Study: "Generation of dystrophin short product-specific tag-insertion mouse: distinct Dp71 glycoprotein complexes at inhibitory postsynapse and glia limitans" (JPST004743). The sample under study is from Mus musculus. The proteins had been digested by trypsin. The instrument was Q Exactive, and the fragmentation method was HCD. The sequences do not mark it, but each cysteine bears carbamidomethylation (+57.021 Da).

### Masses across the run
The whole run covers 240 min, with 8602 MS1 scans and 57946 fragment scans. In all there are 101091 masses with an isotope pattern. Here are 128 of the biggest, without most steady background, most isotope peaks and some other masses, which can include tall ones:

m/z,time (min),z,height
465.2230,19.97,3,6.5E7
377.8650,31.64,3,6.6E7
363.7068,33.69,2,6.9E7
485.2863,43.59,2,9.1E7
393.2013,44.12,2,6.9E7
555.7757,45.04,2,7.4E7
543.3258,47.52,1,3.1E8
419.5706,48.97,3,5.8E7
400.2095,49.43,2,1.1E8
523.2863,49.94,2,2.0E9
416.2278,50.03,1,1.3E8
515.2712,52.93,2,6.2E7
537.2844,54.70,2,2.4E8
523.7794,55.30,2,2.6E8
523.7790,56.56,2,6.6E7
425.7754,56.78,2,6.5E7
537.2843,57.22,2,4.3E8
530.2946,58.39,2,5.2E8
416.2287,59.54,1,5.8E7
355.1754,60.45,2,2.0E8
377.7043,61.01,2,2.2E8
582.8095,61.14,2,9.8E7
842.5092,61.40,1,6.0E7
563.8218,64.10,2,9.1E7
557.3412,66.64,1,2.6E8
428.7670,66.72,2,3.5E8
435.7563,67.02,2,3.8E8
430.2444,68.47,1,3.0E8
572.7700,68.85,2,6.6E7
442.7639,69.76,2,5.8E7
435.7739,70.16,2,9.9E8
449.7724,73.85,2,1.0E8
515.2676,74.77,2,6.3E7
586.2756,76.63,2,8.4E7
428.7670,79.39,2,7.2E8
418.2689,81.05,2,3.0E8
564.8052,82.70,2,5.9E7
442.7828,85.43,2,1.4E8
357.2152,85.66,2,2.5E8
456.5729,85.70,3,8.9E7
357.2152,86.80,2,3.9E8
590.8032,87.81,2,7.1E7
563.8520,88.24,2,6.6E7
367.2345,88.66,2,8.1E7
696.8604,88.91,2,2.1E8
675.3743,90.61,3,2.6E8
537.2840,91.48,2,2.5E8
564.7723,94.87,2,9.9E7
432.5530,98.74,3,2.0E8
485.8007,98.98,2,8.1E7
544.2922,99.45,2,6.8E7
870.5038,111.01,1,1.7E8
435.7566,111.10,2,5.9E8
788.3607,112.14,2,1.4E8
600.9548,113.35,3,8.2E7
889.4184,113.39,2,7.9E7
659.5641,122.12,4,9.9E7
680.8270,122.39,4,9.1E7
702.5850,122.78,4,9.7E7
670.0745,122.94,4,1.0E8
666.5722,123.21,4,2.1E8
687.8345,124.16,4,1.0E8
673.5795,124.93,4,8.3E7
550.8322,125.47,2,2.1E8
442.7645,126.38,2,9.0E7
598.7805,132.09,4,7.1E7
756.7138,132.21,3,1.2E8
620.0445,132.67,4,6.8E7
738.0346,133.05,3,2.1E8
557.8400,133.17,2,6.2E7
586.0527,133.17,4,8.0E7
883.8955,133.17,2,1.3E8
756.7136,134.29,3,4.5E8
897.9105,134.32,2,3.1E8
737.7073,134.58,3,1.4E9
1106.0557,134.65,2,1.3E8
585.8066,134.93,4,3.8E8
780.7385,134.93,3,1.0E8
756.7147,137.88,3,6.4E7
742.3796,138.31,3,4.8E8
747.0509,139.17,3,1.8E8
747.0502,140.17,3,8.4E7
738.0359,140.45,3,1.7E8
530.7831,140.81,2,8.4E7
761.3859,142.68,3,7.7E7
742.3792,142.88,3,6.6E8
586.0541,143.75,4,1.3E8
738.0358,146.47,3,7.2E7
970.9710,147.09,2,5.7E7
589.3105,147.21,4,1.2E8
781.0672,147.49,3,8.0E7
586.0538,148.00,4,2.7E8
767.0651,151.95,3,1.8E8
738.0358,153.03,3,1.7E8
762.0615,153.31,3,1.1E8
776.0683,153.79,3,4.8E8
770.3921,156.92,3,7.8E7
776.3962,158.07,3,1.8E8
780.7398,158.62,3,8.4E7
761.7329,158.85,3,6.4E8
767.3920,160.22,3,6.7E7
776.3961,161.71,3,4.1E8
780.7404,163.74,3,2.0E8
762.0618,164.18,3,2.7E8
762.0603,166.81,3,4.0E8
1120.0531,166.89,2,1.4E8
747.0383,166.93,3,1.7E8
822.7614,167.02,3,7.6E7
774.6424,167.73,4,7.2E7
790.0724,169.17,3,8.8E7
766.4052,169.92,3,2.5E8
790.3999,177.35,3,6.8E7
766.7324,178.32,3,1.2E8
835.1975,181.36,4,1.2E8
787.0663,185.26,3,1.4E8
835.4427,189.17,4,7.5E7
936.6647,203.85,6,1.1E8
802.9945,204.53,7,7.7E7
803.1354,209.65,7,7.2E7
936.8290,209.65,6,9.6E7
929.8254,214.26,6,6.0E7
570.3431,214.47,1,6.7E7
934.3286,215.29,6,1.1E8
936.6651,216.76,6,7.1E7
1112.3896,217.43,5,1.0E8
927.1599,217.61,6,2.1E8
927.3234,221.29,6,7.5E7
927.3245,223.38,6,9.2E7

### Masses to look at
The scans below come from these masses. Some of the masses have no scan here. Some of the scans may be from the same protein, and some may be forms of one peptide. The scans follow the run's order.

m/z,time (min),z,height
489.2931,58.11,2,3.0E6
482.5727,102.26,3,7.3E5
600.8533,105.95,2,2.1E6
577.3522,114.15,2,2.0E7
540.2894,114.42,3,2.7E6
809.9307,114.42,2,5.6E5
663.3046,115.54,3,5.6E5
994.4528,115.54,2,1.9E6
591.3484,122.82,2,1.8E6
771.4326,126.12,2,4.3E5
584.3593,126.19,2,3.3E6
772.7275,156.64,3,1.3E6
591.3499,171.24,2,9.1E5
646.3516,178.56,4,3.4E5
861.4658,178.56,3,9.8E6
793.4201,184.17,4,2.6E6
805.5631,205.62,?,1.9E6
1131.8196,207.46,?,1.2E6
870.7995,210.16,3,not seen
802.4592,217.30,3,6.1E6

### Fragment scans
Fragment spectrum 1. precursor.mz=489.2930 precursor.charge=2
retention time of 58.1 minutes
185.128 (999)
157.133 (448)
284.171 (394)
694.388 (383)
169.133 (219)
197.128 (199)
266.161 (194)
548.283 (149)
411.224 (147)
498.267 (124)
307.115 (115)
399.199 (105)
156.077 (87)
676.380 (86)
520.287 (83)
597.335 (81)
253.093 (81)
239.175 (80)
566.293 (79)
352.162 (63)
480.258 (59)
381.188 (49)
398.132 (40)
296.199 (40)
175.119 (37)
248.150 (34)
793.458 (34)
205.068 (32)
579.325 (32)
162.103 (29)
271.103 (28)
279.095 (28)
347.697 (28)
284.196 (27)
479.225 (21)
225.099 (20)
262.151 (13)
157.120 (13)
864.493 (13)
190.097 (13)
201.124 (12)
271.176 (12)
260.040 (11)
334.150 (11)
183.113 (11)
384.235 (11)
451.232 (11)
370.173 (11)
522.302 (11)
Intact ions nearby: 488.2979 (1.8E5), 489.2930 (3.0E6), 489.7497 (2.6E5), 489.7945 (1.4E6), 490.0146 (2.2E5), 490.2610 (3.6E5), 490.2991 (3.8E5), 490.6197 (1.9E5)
Proposed peptides: {"LAVPVVDHK": 0.99}
Annotated peaks: 284.17 y2+; 399.20 y3+; 498.27 y4+; 597.34 y5+; 694.39 y6+; 347.70 y6++; 793.46 y7+; 864.49 y8+; 185.13 b2+; 284.20 b3+; 266.16 y2-H2O+; 381.19 y3-H2O+; 480.26 y4-H2O+; 579.33 y5-H2O+; 676.38 y6-H2O+; 157.13 a2+; 169.13 int(VP-CO); 197.13 int(VP); 225.10 int(DH-CO); 253.09 int(DH); 296.20 int(VPV); 352.16 int(VDH); 411.22 int(PVVD); 451.23 int(VVDH); 548.28 int(PVVDH)

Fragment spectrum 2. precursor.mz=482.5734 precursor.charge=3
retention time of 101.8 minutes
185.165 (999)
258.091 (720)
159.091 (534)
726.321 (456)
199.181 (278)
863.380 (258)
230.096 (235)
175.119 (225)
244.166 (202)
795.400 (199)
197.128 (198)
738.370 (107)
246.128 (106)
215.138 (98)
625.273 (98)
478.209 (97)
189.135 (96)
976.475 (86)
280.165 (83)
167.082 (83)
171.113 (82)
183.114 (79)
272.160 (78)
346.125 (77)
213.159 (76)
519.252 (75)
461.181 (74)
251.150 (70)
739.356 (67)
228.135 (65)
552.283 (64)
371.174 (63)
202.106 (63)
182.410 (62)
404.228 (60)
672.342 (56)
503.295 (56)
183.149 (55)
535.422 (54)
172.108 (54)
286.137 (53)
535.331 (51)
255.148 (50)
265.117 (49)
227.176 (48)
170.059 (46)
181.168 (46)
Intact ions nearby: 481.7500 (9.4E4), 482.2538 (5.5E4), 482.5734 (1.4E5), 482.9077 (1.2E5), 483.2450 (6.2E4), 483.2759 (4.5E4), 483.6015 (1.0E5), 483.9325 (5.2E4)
Proposed peptides: {"VLPCLHTFCE[Methyl]R": 0.70, "VLPCLHTFCER[Methyl]": 0.15}
Annotated peaks for the first candidate: 175.12 y1+; 478.21 y3+; 625.27 y4+; 726.32 y5+; 863.38 y6+; 976.48 y7+; 213.16 b2+; 461.18 y3-NH3+; 185.17 a2+; 371.17 int(LPC)

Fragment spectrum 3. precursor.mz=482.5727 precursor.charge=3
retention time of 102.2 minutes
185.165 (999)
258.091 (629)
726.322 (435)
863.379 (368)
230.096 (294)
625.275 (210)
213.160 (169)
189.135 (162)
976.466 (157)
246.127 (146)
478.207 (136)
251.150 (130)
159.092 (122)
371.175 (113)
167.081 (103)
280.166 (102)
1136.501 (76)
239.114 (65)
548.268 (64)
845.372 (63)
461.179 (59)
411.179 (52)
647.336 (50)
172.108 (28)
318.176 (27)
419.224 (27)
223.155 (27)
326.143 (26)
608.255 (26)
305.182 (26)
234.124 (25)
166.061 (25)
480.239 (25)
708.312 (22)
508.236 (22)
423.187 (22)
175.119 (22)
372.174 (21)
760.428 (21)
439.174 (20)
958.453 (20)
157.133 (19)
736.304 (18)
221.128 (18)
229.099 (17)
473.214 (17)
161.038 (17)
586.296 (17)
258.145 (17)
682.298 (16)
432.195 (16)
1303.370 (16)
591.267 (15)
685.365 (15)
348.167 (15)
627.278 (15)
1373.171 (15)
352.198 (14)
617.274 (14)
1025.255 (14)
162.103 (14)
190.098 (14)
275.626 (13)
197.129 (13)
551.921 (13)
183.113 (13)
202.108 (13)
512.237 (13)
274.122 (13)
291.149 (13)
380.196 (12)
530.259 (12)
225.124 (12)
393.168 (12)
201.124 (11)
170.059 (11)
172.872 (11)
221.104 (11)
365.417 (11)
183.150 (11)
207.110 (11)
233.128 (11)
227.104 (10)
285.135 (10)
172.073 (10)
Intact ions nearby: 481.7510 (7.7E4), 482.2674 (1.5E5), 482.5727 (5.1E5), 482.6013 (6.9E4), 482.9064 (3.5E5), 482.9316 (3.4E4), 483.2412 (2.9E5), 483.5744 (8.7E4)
Proposed peptides: {"VLPCLHTFCER[Methyl]": 0.75, "VLPCLHTFCE[Methyl]R": 0.15}
Annotated peaks for the first candidate: 189.14 y1+; 318.18 y2+; 478.21 y3+; 625.28 y4+; 726.32 y5+; 863.38 y6+; 432.20 y6++; 976.47 y7+; 1136.50 y8+; 617.27 y9++; 213.16 b2+; 172.11 y1-NH3+; 461.18 y3-NH3+; 608.26 y4-NH3+; 708.31 y5-H2O+; 845.37 y6-H2O+; 423.19 y6-H2O++; 958.45 y7-H2O+; 185.17 a2+; 221.10 int(HT-H2O); 223.16 int(LH-CO); 230.10 int(PC-CO); 239.11 int(HT); 246.13 int(CL-CO); 251.15 int(LH); 258.09 int(PC); 274.12 int(CL); 352.20 int(LHT); 371.18 int(LPC); 411.18 int(CLH); 508.24 int(PCLH)

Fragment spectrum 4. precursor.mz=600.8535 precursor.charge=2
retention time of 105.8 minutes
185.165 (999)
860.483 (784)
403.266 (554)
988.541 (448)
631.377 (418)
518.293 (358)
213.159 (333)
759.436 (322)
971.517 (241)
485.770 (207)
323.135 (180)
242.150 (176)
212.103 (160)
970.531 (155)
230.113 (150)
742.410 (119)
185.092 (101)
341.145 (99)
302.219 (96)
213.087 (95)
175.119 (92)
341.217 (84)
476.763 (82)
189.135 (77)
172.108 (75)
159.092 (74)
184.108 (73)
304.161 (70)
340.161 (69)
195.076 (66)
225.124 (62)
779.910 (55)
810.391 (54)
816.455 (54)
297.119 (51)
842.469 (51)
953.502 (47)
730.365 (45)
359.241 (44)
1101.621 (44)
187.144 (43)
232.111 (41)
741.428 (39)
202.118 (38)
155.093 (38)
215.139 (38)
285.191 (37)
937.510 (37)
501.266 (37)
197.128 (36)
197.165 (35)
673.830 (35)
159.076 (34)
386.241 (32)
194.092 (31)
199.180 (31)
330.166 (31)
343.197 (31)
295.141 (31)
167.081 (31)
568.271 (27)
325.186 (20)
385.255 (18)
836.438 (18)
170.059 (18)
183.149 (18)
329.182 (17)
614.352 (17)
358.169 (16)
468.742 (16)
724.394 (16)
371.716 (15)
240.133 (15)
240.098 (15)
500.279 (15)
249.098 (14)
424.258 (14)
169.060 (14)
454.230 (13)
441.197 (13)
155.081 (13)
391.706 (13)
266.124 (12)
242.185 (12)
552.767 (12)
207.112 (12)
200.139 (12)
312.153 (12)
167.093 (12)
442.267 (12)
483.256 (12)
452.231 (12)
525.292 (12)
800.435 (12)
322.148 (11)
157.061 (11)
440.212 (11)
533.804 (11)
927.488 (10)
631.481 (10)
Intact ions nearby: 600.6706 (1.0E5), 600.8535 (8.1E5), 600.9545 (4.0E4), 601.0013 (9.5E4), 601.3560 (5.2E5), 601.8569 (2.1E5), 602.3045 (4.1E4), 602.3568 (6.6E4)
Proposed peptides: {"VLQTQLDTLR[Methyl]": 0.90}
Annotated peaks: 189.14 y1+; 302.22 y2+; 403.27 y3+; 518.29 y4+; 631.38 y5+; 759.44 y6+; 860.48 y7+; 988.54 y8+; 1101.62 y9+; 213.16 b2+; 341.22 b3+; 442.27 b4+; 172.11 y1-NH3+; 285.19 y2-NH3+; 385.26 y3-H2O+; 386.24 y3-NH3+; 500.28 y4-H2O+; 501.27 y4-NH3+; 614.35 y5-NH3+; 741.43 y6-H2O+; 742.41 y6-NH3+; 842.47 y7-H2O+; 970.53 y8-H2O+; 971.52 y8-NH3+; 485.77 y8-H2O++; 424.26 b4-H2O+; 185.17 a2+; 187.14 int(TL-CO); 197.13 int(TL-H2O); 202.12 int(QT-CO); 212.10 int(QT-H2O); 215.14 int(TL); 230.11 int(QT); 242.15 int(LQ); 312.15 int(LDT-H2O); 325.19 int(LQT-H2O); 330.17 int(LDT); 343.20 int(LQT)

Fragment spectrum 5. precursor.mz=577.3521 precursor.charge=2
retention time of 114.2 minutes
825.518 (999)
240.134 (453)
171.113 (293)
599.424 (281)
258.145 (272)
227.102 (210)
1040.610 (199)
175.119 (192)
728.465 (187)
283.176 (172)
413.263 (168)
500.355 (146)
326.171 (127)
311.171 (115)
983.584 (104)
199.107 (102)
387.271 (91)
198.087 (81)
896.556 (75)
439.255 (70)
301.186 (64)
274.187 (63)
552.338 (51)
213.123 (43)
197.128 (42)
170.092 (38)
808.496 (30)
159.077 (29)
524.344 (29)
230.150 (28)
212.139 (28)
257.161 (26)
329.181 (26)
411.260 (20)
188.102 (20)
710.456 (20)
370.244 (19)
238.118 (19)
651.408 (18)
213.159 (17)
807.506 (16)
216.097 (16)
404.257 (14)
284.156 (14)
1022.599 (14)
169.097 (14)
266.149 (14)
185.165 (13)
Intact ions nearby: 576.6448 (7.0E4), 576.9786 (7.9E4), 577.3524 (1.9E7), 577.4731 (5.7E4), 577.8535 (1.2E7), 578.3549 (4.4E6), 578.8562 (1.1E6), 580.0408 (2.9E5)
Proposed peptides: {"LGSAPEVLLVR": 0.99}
Annotated peaks: 175.12 y1+; 274.19 y2+; 387.27 y3+; 500.36 y4+; 599.42 y5+; 728.47 y6+; 825.52 y7+; 413.26 y7++; 896.56 y8+; 983.58 y9+; 1040.61 y10+; 171.11 b2+; 258.15 b3+; 329.18 b4+; 257.16 y2-NH3+; 370.24 y3-NH3+; 710.46 y6-H2O+; 807.51 y7-H2O+; 808.50 y7-NH3+; 404.26 y7-H2O++; 1022.60 y10-H2O+; 240.13 b3-H2O+; 311.17 b4-H2O+; 230.15 a3+; 301.19 a4+; 159.08 int(SA); 169.10 int(AP); 185.17 int(VL-CO); 198.09 int(GSA-H2O); 199.11 int(PE-CO); 213.16 int(VL); 216.10 int(GSA); 227.10 int(PE); 326.17 int(PEV); 439.26 int(PEVL); 552.34 int(PEVLL); 651.41 int(PEVLLV)

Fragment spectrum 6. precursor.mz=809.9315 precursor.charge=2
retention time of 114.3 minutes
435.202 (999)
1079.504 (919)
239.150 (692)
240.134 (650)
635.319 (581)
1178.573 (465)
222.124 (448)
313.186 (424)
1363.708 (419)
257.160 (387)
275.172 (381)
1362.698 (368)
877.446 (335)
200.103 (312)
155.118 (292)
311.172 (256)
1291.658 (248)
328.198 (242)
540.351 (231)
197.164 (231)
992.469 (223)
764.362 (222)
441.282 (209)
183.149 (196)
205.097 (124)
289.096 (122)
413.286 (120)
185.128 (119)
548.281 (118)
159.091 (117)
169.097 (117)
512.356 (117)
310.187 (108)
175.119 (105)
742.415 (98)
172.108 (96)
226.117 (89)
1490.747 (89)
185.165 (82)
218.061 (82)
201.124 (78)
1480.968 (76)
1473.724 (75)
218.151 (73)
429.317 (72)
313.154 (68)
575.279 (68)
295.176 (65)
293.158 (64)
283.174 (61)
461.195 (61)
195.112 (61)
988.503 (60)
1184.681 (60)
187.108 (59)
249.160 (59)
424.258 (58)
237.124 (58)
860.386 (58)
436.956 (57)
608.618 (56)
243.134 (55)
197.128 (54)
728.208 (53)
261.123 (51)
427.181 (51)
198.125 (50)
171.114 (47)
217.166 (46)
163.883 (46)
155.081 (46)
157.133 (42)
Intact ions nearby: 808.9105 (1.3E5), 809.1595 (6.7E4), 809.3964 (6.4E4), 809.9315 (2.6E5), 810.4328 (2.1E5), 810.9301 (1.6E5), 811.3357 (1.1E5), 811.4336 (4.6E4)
Proposed peptides: {"KQALVSDLESICGAK": 0.99}
Annotated peaks: 218.15 y2+; 275.17 y3+; 435.20 y4+; 548.28 y5+; 635.32 y6+; 764.36 y7+; 877.45 y8+; 992.47 y9+; 1079.50 y10+; 1178.57 y11+; 1291.66 y12+; 1362.70 y13+; 1490.75 y14+; 257.16 b2+; 328.20 b3+; 441.28 b4+; 540.35 b5+; 742.42 b7+; 201.12 y2-NH3+; 1473.72 y14-NH3+; 239.15 b2-H2O+; 240.13 b2-NH3+; 310.19 b3-H2O+; 311.17 b3-NH3+; 424.26 b4-NH3+; 413.29 a4+; 512.36 a5+; 157.13 int(AL-CO); 169.10 int(VS-H2O); 172.11 int(QA-CO); 185.13 int(AL); 187.11 int(VS); 200.10 int(QA); 218.06 int(CG); 243.13 int(LE); 289.10 int(CGA); 313.19 int(QAL); 1363.71 y13+ isotope

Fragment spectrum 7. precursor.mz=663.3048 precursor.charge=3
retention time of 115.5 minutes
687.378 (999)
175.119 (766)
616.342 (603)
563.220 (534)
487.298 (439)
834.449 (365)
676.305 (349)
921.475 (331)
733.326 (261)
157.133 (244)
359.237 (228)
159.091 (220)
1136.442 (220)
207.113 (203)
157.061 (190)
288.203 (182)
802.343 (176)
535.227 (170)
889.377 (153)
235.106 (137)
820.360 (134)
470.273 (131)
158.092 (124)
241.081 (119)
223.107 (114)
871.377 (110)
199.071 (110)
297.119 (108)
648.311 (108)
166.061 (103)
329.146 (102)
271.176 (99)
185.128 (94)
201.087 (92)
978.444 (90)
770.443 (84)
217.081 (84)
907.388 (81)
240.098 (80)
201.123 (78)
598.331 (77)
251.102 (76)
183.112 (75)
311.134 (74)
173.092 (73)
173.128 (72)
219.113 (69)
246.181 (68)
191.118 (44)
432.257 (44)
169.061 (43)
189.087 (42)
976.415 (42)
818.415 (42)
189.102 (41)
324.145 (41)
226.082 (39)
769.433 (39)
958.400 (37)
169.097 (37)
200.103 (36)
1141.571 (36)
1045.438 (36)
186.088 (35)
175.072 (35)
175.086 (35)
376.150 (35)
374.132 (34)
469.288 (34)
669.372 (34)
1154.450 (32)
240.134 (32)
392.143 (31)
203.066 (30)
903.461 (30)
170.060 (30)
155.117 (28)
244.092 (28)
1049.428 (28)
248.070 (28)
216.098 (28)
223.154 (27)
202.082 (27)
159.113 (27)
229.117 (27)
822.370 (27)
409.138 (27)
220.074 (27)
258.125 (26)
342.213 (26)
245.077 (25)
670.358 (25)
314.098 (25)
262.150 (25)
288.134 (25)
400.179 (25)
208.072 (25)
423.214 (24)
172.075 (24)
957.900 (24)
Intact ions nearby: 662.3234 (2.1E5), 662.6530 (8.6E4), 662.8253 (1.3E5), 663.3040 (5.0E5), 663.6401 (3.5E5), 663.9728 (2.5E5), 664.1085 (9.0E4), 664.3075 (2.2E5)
Proposed peptides: {"[Gln->pyro-Glu]-QGQEHIGSSCSFAEQALR": 0.99}
Annotated peaks: 175.12 y1+; 288.20 y2+; 359.24 y3+; 487.30 y4+; 616.34 y5+; 687.38 y6+; 834.45 y7+; 921.48 y8+; 169.06 b2+; 297.12 b3+; 563.22 b5+; 676.31 b6+; 733.33 b7+; 820.36 b8+; 907.39 b9+; 1154.45 b11+; 158.09 y1-NH3+; 271.18 y2-NH3+; 342.21 y3-NH3+; 469.29 y4-H2O+; 470.27 y4-NH3+; 598.33 y5-H2O+; 669.37 y6-H2O+; 670.36 y6-NH3+; 903.46 y8-H2O+; 409.14 b4-NH3+; 802.34 b8-H2O+; 889.38 b9-H2O+; 1136.44 b11-H2O+; 535.23 a5+; 648.31 a6+; 157.06 int(SS-H2O); 157.13 int(AL-CO); 173.09 int(AE-CO); 175.07 int(SS); 185.13 int(AL); 186.09 int(GQ); 191.12 int(FA-CO); 200.10 int(QA); 201.09 int(AE); 207.11 int(SF-CO); 219.11 int(FA); 220.07 int(SC-CO); 235.11 int(SF); 248.07 int(SC); 311.13 int(AEQ-H2O); 329.15 int(AEQ); 400.18 int(AEQA)

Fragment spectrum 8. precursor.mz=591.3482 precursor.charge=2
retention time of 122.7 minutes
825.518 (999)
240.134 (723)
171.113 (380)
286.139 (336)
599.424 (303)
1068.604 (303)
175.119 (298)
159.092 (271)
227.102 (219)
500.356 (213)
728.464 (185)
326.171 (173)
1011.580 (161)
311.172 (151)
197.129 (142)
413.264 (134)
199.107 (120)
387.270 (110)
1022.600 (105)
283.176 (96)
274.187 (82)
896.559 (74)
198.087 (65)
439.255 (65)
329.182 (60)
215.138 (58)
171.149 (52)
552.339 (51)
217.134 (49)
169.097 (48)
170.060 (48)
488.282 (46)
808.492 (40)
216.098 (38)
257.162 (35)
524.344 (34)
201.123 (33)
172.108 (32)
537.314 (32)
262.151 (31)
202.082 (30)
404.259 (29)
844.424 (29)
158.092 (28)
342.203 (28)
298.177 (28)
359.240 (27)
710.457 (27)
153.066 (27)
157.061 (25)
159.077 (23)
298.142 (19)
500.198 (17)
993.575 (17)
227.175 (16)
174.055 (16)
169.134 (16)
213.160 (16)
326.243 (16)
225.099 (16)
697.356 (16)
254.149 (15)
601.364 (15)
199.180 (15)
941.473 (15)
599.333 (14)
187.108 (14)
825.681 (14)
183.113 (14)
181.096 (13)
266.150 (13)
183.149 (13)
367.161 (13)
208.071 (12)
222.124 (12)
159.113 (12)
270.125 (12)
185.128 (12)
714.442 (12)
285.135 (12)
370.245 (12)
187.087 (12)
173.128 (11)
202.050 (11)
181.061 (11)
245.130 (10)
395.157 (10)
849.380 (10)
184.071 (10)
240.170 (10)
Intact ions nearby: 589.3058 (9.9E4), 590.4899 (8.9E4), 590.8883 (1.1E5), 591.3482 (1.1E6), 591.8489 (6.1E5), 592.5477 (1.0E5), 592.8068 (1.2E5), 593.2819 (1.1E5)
Compared with scan 5, this peptide measures about 27.99 Da heavier. Shared peaks include scan 5's y2+, y3+, y4+, y5+, y6+, y7+, y7++ and y8+. Moved by the same mass: that scan's b3+ to 286.14, y9+ to 1011.58, y10+ to 1068.60.
Proposed peptides: {"LGS[Formyl]APEVLLVR": 0.90}
Annotated peaks: 175.12 y1+; 274.19 y2+; 387.27 y3+; 500.36 y4+; 599.42 y5+; 728.46 y6+; 825.52 y7+; 413.26 y7++; 896.56 y8+; 1011.58 y9+; 1068.60 y10+; 171.11 b2+; 286.14 b3+; 158.09 y1-NH3+; 257.16 y2-NH3+; 370.25 y3-NH3+; 710.46 y6-H2O+; 808.49 y7-NH3+; 404.26 y7-H2O++; 993.58 y9-H2O+; 169.10 int(AP); 199.11 int(PE-CO); 199.18 int(LL-CO); 213.16 int(VL); 227.10 int(PE); 227.18 int(LL); 326.17 int(PEV); 326.24 int(VLL); 342.20 int(EVL); 439.26 int(PEVL); 552.34 int(PEVLL)

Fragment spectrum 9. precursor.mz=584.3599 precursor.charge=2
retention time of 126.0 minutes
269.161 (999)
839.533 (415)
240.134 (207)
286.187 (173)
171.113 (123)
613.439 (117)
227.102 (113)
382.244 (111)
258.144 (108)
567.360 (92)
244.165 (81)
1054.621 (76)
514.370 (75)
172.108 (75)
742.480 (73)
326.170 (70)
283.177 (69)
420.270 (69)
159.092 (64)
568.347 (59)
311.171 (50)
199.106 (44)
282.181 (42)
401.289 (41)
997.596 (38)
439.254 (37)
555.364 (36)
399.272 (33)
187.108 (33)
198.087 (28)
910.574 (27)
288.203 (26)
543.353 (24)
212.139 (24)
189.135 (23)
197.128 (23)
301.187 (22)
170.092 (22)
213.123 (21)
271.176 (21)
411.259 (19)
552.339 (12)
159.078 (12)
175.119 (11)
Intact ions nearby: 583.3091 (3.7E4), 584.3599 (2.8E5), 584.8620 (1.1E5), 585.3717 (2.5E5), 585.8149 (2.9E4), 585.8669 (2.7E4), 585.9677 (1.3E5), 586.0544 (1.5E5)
Relative to scan 5, this peptide measures about 14.02 Da heavier. Shared peaks include that scan's b2+ and b3+. Shifted by that mass: scan 5's y1+ to 189.14, y2+ to 288.20, y3+ to 401.29, y4+ to 514.37, y5+ to 613.44.
Proposed peptides: {"LGSAPEVLLVR[Methyl]": 0.90}
Annotated peaks: 189.14 y1+; 288.20 y2+; 401.29 y3+; 514.37 y4+; 613.44 y5+; 742.48 y6+; 839.53 y7+; 420.27 y7++; 910.57 y8+; 997.60 y9+; 1054.62 y10+; 171.11 b2+; 258.14 b3+; 172.11 y1-NH3+; 271.18 y2-NH3+; 240.13 b3-H2O+; 311.17 b4-H2O+; 159.08 int(SA); 199.11 int(PE-CO); 227.10 int(PE); 326.17 int(PEV); 439.25 int(PEVL); 552.34 int(PEVLL)

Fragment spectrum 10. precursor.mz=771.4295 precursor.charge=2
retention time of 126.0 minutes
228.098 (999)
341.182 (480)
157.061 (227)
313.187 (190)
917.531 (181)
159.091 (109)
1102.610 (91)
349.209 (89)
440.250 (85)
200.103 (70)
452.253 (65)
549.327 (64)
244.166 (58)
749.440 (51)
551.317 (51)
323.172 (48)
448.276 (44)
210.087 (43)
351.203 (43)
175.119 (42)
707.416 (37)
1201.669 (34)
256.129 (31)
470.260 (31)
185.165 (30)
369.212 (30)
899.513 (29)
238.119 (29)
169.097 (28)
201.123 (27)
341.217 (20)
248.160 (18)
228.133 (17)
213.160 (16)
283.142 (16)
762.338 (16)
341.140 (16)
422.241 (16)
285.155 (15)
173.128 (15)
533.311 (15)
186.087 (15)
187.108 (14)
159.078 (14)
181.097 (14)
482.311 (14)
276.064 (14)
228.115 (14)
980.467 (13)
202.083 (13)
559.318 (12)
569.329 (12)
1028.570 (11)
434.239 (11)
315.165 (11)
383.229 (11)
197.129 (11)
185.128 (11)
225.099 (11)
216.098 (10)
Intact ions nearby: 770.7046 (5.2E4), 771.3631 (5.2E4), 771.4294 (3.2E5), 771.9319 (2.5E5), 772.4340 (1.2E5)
Proposed peptides: {"[Formyl]-QALVGQPASLTVTTK": 0.90}
Annotated peaks: 248.16 y2+; 349.21 y3+; 448.28 y4+; 549.33 y5+; 749.44 y7+; 917.53 y9+; 1102.61 y11+; 1201.67 y12+; 157.06 b1+; 228.10 b2+; 341.18 b3+; 440.25 b4+; 899.51 y9-H2O+; 1028.57 y10-NH3+; 210.09 b2-H2O+; 323.17 b3-H2O+; 422.24 b4-H2O+; 200.10 a2+; 313.19 a3+; 159.08 int(AS); 169.10 int(PA); 173.13 int(SL-CO); 185.13 int(AL); 185.17 int(LV-CO); 186.09 int(GQ); 201.12 int(SL); 213.16 int(LV); 238.12 int(PAS-H2O); 256.13 int(PAS); 283.14 int(GQP); 285.16 int(VGQ); 341.22 int(ALVG); 369.21 int(PASL); 470.26 int(PASLT); 569.33 int(PASLTV)

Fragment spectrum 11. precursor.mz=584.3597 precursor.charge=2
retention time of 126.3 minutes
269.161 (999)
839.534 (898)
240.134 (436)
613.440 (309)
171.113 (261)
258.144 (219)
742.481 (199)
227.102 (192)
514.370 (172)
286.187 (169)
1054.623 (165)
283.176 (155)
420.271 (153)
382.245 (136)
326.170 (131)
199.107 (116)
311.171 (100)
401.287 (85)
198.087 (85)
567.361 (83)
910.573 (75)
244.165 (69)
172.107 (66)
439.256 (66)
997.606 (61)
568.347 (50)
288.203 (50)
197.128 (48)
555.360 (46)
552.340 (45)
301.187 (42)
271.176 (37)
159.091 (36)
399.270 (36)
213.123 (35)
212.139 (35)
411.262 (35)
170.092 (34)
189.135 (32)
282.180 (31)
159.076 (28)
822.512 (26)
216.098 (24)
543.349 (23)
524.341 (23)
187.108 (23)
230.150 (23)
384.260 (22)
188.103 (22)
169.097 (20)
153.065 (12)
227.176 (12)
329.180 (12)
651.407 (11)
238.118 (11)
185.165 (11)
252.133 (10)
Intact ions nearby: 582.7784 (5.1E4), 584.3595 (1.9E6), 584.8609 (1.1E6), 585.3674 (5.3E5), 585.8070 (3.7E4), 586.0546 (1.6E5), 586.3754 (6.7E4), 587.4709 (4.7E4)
The same precursor as scan 9 and at about the same time. Recurring here: that scan's y4+, y5+, y6+, y7+, y7++, y8+, y9+ and y10+.
Proposed peptides: {"LGSAPEVLLVR[Methyl]": 0.90}
Annotated peaks: 189.14 y1+; 288.20 y2+; 401.29 y3+; 514.37 y4+; 613.44 y5+; 742.48 y6+; 839.53 y7+; 420.27 y7++; 910.57 y8+; 997.61 y9+; 1054.62 y10+; 171.11 b2+; 258.14 b3+; 329.18 b4+; 172.11 y1-NH3+; 271.18 y2-NH3+; 384.26 y3-NH3+; 822.51 y7-NH3+; 411.26 y7-H2O++; 240.13 b3-H2O+; 311.17 b4-H2O+; 230.15 a3+; 301.19 a4+; 159.08 int(SA); 169.10 int(AP); 198.09 int(GSA-H2O); 199.11 int(PE-CO); 216.10 int(GSA); 227.10 int(PE); 227.18 int(LL); 326.17 int(PEV); 439.26 int(PEVL); 552.34 int(PEVLL); 651.41 int(PEVLLV)

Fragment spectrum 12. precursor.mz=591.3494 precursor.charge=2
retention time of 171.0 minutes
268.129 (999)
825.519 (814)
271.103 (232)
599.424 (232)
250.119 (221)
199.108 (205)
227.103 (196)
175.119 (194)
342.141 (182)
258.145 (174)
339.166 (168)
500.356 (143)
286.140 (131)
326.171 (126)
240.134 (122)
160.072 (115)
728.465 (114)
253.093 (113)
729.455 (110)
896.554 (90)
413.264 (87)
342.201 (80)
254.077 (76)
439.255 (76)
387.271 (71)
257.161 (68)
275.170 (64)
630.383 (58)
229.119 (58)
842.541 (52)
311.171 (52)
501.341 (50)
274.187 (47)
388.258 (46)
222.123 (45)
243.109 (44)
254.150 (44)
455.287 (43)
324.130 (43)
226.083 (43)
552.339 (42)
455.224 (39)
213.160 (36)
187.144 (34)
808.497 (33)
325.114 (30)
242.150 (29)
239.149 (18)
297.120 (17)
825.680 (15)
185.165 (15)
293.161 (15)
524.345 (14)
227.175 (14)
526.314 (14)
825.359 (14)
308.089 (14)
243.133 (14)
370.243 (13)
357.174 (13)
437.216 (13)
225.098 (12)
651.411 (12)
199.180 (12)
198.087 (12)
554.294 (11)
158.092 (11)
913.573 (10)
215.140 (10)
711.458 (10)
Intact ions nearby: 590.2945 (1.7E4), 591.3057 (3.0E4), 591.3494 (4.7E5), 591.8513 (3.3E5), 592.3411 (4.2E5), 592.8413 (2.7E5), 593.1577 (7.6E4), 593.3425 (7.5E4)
Same precursor as scan 8, but 48 min later. A modification may sit on another residue here, which would move the fragments between the two sites. The peaks in common include scan 8's y2+, y3+, y4+, y5+, y6+, y7+, y7++ and y8+.
Proposed peptides: {"[Formyl]-LGSAPEVLLVR": 0.90}
Annotated peaks: 175.12 y1+; 274.19 y2+; 387.27 y3+; 500.36 y4+; 599.42 y5+; 728.47 y6+; 825.52 y7+; 413.26 y7++; 896.55 y8+; 199.11 b2+; 286.14 b3+; 357.17 b4+; 158.09 y1-NH3+; 257.16 y2-NH3+; 370.24 y3-NH3+; 808.50 y7-NH3+; 268.13 b3-H2O+; 339.17 b4-H2O+; 258.15 a3+; 185.17 int(VL-CO); 199.18 int(LL-CO); 213.16 int(VL); 227.10 int(PE); 227.18 int(LL); 229.12 int(EV); 326.17 int(PEV); 342.20 int(EVL); 439.26 int(PEVL); 455.29 int(EVLL); 552.34 int(PEVLL); 651.41 int(PEVLLV)

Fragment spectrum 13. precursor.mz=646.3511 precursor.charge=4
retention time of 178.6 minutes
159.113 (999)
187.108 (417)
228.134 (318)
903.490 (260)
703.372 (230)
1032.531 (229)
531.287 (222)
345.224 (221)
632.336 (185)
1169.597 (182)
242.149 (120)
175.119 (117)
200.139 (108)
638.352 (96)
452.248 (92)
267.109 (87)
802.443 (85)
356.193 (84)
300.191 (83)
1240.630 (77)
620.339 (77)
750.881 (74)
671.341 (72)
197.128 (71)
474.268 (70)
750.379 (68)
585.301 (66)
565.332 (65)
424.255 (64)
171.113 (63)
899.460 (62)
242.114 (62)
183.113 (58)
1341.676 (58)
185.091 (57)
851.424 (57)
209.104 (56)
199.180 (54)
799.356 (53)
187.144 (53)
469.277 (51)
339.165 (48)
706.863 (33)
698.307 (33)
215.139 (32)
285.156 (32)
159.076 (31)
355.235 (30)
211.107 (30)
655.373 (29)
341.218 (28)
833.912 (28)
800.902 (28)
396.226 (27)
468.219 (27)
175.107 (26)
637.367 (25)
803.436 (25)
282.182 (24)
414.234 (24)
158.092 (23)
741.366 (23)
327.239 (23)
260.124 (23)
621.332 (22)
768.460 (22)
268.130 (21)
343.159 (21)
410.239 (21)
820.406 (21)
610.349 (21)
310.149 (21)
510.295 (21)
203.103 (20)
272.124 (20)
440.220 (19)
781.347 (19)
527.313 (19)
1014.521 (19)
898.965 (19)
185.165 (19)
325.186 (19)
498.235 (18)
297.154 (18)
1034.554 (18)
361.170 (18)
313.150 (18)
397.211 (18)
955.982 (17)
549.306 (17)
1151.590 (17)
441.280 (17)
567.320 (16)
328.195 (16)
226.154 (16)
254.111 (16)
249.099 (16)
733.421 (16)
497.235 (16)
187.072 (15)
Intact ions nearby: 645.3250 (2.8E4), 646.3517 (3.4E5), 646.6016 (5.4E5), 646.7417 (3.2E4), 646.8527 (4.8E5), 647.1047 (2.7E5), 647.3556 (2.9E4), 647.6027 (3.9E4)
Proposed peptides: {"SVLNLGALLTTSATAHETVATGEGLR": 0.99}
Annotated peaks: 175.12 y1+; 345.22 y3+; 474.27 y4+; 531.29 y5+; 632.34 y6+; 703.37 y7+; 802.44 y8+; 903.49 y9+; 452.25 y9++; 1032.53 y10+; 1169.60 y11+; 585.30 y11++; 1240.63 y12+; 1341.68 y13+; 671.34 y13++; 706.86 y14++; 750.38 y15++; 800.90 y16++; 851.42 y17++; 187.11 b2+; 300.19 b3+; 414.23 b4+; 527.31 b5+; 655.37 b7+; 768.46 b8+; 158.09 y1-NH3+; 328.20 y3-NH3+; 1014.52 y10-H2O+; 1151.59 y11-H2O+; 741.37 y15-H2O++; 898.97 y18-H2O++; 899.46 y18-NH3++; 282.18 b3-H2O+; 396.23 b4-H2O+; 397.21 b4-NH3+; 510.30 b5-NH3+; 567.32 b6-NH3+; 637.37 b7-H2O+; 638.35 b7-NH3+; 159.11 a2+; 159.08 int(SA); 171.11 int(LG); 175.11 int(TT-CO); 185.09 int(TT-H2O); 187.07 int(GE); 187.14 int(LT-CO); 197.13 int(LT-H2O); 200.14 int(LN-CO); 203.10 int(TT); 209.10 int(AH); 215.14 int(LT); 228.13 int(LN); 242.11 int(TSA-H2O); 242.15 int(LGA); 249.10 int(HE-H2O); 260.12 int(TSA); 267.11 int(HE); 285.16 int(NLG); 310.15 int(TAH); 341.22 int(LNL); 355.24 int(LGAL); 356.19 int(NLGA); 361.17 int(TTSA); 750.88 y15++ isotope

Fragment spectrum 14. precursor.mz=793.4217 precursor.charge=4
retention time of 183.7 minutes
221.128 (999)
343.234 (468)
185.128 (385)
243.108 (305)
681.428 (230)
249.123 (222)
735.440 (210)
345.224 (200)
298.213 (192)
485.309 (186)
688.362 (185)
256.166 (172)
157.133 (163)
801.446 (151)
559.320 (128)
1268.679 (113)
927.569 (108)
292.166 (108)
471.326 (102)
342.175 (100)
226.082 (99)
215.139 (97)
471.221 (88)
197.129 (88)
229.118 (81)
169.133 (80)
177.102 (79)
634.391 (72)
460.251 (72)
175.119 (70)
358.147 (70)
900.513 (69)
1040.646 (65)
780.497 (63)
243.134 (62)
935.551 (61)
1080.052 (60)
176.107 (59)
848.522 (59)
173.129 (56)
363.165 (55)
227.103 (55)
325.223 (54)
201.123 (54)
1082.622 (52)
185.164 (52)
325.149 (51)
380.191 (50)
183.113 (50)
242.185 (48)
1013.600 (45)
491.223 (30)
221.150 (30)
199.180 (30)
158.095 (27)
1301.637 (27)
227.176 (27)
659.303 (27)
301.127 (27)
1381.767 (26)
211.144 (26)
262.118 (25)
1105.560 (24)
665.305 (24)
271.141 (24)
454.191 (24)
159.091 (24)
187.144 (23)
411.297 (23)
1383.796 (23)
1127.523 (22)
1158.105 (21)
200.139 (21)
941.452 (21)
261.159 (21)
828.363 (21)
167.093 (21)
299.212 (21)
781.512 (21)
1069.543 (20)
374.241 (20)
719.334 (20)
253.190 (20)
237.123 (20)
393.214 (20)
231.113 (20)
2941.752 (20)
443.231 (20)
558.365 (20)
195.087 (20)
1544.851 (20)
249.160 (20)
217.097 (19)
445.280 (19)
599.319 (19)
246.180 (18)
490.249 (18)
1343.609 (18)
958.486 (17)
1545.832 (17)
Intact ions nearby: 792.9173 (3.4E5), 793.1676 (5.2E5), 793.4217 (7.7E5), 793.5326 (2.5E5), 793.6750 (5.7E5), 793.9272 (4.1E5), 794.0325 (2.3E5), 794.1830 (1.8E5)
Proposed peptides: {"LAALAAQAFPERPHENAQLELVLEVDGLR": 0.90}
Annotated peaks: 175.12 y1+; 345.22 y3+; 460.25 y4+; 559.32 y5+; 688.36 y6+; 801.45 y7+; 900.51 y8+; 1013.60 y9+; 1383.80 y12+; 185.13 b2+; 256.17 b3+; 958.49 b18++; 157.13 a2+; 271.14 int(AAQ); 342.18 int(AAQA)

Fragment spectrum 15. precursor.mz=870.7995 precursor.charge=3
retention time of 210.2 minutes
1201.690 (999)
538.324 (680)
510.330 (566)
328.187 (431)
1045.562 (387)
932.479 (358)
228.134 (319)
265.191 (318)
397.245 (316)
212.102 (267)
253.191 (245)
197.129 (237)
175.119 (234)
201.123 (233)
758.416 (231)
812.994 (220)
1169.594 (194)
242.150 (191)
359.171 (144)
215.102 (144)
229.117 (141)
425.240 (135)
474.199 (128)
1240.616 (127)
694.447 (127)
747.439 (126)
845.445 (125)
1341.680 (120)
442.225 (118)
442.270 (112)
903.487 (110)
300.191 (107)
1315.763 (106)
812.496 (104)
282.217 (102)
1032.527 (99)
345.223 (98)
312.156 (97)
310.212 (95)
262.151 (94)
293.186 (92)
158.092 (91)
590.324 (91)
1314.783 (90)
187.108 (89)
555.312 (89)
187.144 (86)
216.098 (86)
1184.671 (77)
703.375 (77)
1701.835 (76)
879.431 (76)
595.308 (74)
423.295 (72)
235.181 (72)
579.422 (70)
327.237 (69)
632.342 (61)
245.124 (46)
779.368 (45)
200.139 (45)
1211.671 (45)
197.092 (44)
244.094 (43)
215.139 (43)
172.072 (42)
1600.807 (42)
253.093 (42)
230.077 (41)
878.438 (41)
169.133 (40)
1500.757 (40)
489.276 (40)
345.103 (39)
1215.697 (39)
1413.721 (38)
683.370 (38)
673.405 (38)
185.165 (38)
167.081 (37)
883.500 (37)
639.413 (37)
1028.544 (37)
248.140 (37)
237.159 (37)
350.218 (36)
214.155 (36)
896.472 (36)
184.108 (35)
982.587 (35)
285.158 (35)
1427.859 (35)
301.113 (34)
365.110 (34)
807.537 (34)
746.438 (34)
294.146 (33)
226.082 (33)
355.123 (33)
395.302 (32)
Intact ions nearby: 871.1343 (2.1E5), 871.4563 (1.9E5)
Compared with scan 13, the neutral mass is about 28.00 Da heavier. Recurring here: scan 13's y3+, y6+, y7+, y9+, y10+, y11+, y12+ and y13+. Shifted by that mass: that scan's b2+ to 215.10, b3+ to 328.19, b4+ to 442.23, b5+ to 555.31, b7+ to 683.37.
Proposed peptides: {"[Formyl]-SVLNLGALLTTSATAHETVATGEGLR": 0.75, "S[Formyl]VLNLGALLTTSATAHETVATGEGLR": 0.10}
Annotated peaks for the first candidate: 175.12 y1+; 345.22 y3+; 632.34 y6+; 703.38 y7+; 903.49 y9+; 1032.53 y10+; 1169.59 y11+; 1240.62 y12+; 1341.68 y13+; 1600.81 y16+; 1701.84 y17+; 1028.54 y21++; 215.10 b2+; 328.19 b3+; 442.23 b4+; 555.31 b5+; 683.37 b7+; 158.09 y1-NH3+; 197.09 b2-H2O+; 595.31 b6-NH3+; 845.45 b17-H2O++; 896.47 b18-NH3++; 187.11 a2+; 300.19 a3+; 226.08 int(GEG-H2O); 242.15 int(LGA); 244.09 int(GEG); 285.16 int(NLG)

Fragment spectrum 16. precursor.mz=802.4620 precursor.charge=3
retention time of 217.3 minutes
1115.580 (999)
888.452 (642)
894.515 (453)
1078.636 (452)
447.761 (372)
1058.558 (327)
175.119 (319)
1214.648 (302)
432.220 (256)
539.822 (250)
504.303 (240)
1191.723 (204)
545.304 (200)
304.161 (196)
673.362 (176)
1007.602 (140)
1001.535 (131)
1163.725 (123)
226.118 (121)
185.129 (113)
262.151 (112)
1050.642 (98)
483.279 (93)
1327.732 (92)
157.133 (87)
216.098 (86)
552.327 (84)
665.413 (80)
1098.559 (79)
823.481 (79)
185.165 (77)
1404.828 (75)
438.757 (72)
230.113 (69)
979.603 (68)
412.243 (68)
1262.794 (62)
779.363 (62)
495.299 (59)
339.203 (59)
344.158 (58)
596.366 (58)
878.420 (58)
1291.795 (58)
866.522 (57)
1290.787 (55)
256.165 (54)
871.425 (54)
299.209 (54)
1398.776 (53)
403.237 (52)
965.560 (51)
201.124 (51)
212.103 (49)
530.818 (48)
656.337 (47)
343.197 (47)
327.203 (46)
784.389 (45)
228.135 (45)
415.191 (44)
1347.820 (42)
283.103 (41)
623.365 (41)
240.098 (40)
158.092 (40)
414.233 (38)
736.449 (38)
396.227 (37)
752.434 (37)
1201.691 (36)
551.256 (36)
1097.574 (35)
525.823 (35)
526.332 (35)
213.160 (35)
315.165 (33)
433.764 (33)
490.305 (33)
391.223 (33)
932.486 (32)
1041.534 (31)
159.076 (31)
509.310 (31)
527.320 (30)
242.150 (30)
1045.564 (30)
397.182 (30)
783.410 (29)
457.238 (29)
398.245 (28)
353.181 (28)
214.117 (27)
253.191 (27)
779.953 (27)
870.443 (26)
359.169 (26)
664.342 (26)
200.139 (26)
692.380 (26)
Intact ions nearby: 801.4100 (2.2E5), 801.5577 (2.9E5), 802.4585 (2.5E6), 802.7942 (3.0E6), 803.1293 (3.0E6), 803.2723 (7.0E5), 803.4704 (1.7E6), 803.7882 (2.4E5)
Proposed peptides: {"GRLPQLSAAIALVGGISQQLQER": 0.99}
Annotated peaks: 175.12 y1+; 304.16 y2+; 432.22 y3+; 545.30 y4+; 673.36 y5+; 888.45 y7+; 1001.54 y8+; 1058.56 y9+; 1115.58 y10+; 1214.65 y11+; 1327.73 y12+; 1398.78 y13+; 552.33 b5+; 665.41 b6+; 752.43 b7+; 823.48 b8+; 412.24 b8++; 894.52 b9+; 447.76 b9++; 1007.60 b10+; 504.30 b10++; 1078.64 b11+; 539.82 b11++; 1191.72 b12+; 596.37 b12++; 1290.79 b13+; 1347.82 b14+; 1404.83 b15+; 158.09 y1-NH3+; 415.19 y3-NH3+; 656.34 y5-NH3+; 783.41 y6-H2O+; 784.39 y6-NH3+; 870.44 y7-H2O+; 871.43 y7-NH3+; 1041.53 y9-NH3+; 1097.57 y10-H2O+; 1098.56 y10-NH3+; 403.24 b8-H2O++; 438.76 b9-H2O++; 495.30 b10-H2O++; 530.82 b11-H2O++; 866.52 a9+; 979.60 a10+; 1050.64 a11+; 1163.73 a12+; 1262.79 a13+; 157.13 int(AI-CO); 159.08 int(SA); 185.13 int(AI); 185.17 int(LV-CO); 201.12 int(LS); 212.10 int(SAA-H2O); 213.16 int(LV); 214.12 int(VGG); 216.10 int(SQ); 226.12 int(PQ); 228.14 int(GGI); 230.11 int(SAA); 242.15 int(QL); 256.17 int(AAI); 315.17 int(GGIS); 327.20 int(AAIA); 339.20 int(LPQ); 343.20 int(LSAA); 344.16 int(SQQ); 457.24 int(ISQQ); 1291.80 b13+ isotope

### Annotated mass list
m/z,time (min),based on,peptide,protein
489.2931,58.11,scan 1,LAVPVVDHK,Trim3
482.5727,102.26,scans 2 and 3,VLPCLHTFCER[Methyl] (site uncertain),Trim3 (or a close relative)
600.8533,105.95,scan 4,VLQTQLDTLR[Methyl],Trim3
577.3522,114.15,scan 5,LGSAPEVLLVR,Trim3
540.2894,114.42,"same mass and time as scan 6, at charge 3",KQALVSDLESICGAK,Trim3
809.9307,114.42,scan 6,KQALVSDLESICGAK,Trim3
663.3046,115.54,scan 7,[Gln->pyro-Glu]-QGQEHIGSSCSFAEQALR,Trim3
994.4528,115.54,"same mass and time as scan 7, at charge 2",[Gln->pyro-Glu]-QGQEHIGSSCSFAEQALR,Trim3
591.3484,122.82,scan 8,LGS[Formyl]APEVLLVR,Trim3
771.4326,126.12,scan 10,[Formyl]-QALVGQPASLTVTTK,Trim3
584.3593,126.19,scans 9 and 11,LGSAPEVLLVR[Methyl],Trim3
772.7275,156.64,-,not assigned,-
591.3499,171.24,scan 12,[Formyl]-LGSAPEVLLVR,Trim3
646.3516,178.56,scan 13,SVLNLGALLTTSATAHETVATGEGLR,Trim3
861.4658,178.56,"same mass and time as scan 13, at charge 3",SVLNLGALLTTSATAHETVATGEGLR,Trim3
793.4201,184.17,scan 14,LAALAAQAFPERPHENAQLELVLEVDGLR,Trim3
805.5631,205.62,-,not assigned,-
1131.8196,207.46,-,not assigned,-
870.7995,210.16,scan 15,[Formyl]-SVLNLGALLTTSATAHETVATGEGLR (site uncertain),Trim3
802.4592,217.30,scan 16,GRLPQLSAAIALVGGISQQLQER,Trim3

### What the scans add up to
- Scans 1, 2, 3, 4, 5, 6, 7, 8, 9, 10, 11, 12, 13, 14, 15 and 16: 10 peptides of Tripartite motif-containing protein 3 (Trim3, Q9R1R2). These scans cover residues 34-44, 171-193, 216-230, 233-271, 278-306, 308-348 and 374-382 of its 744 residues. 1 of the peptides could also come from a close relative.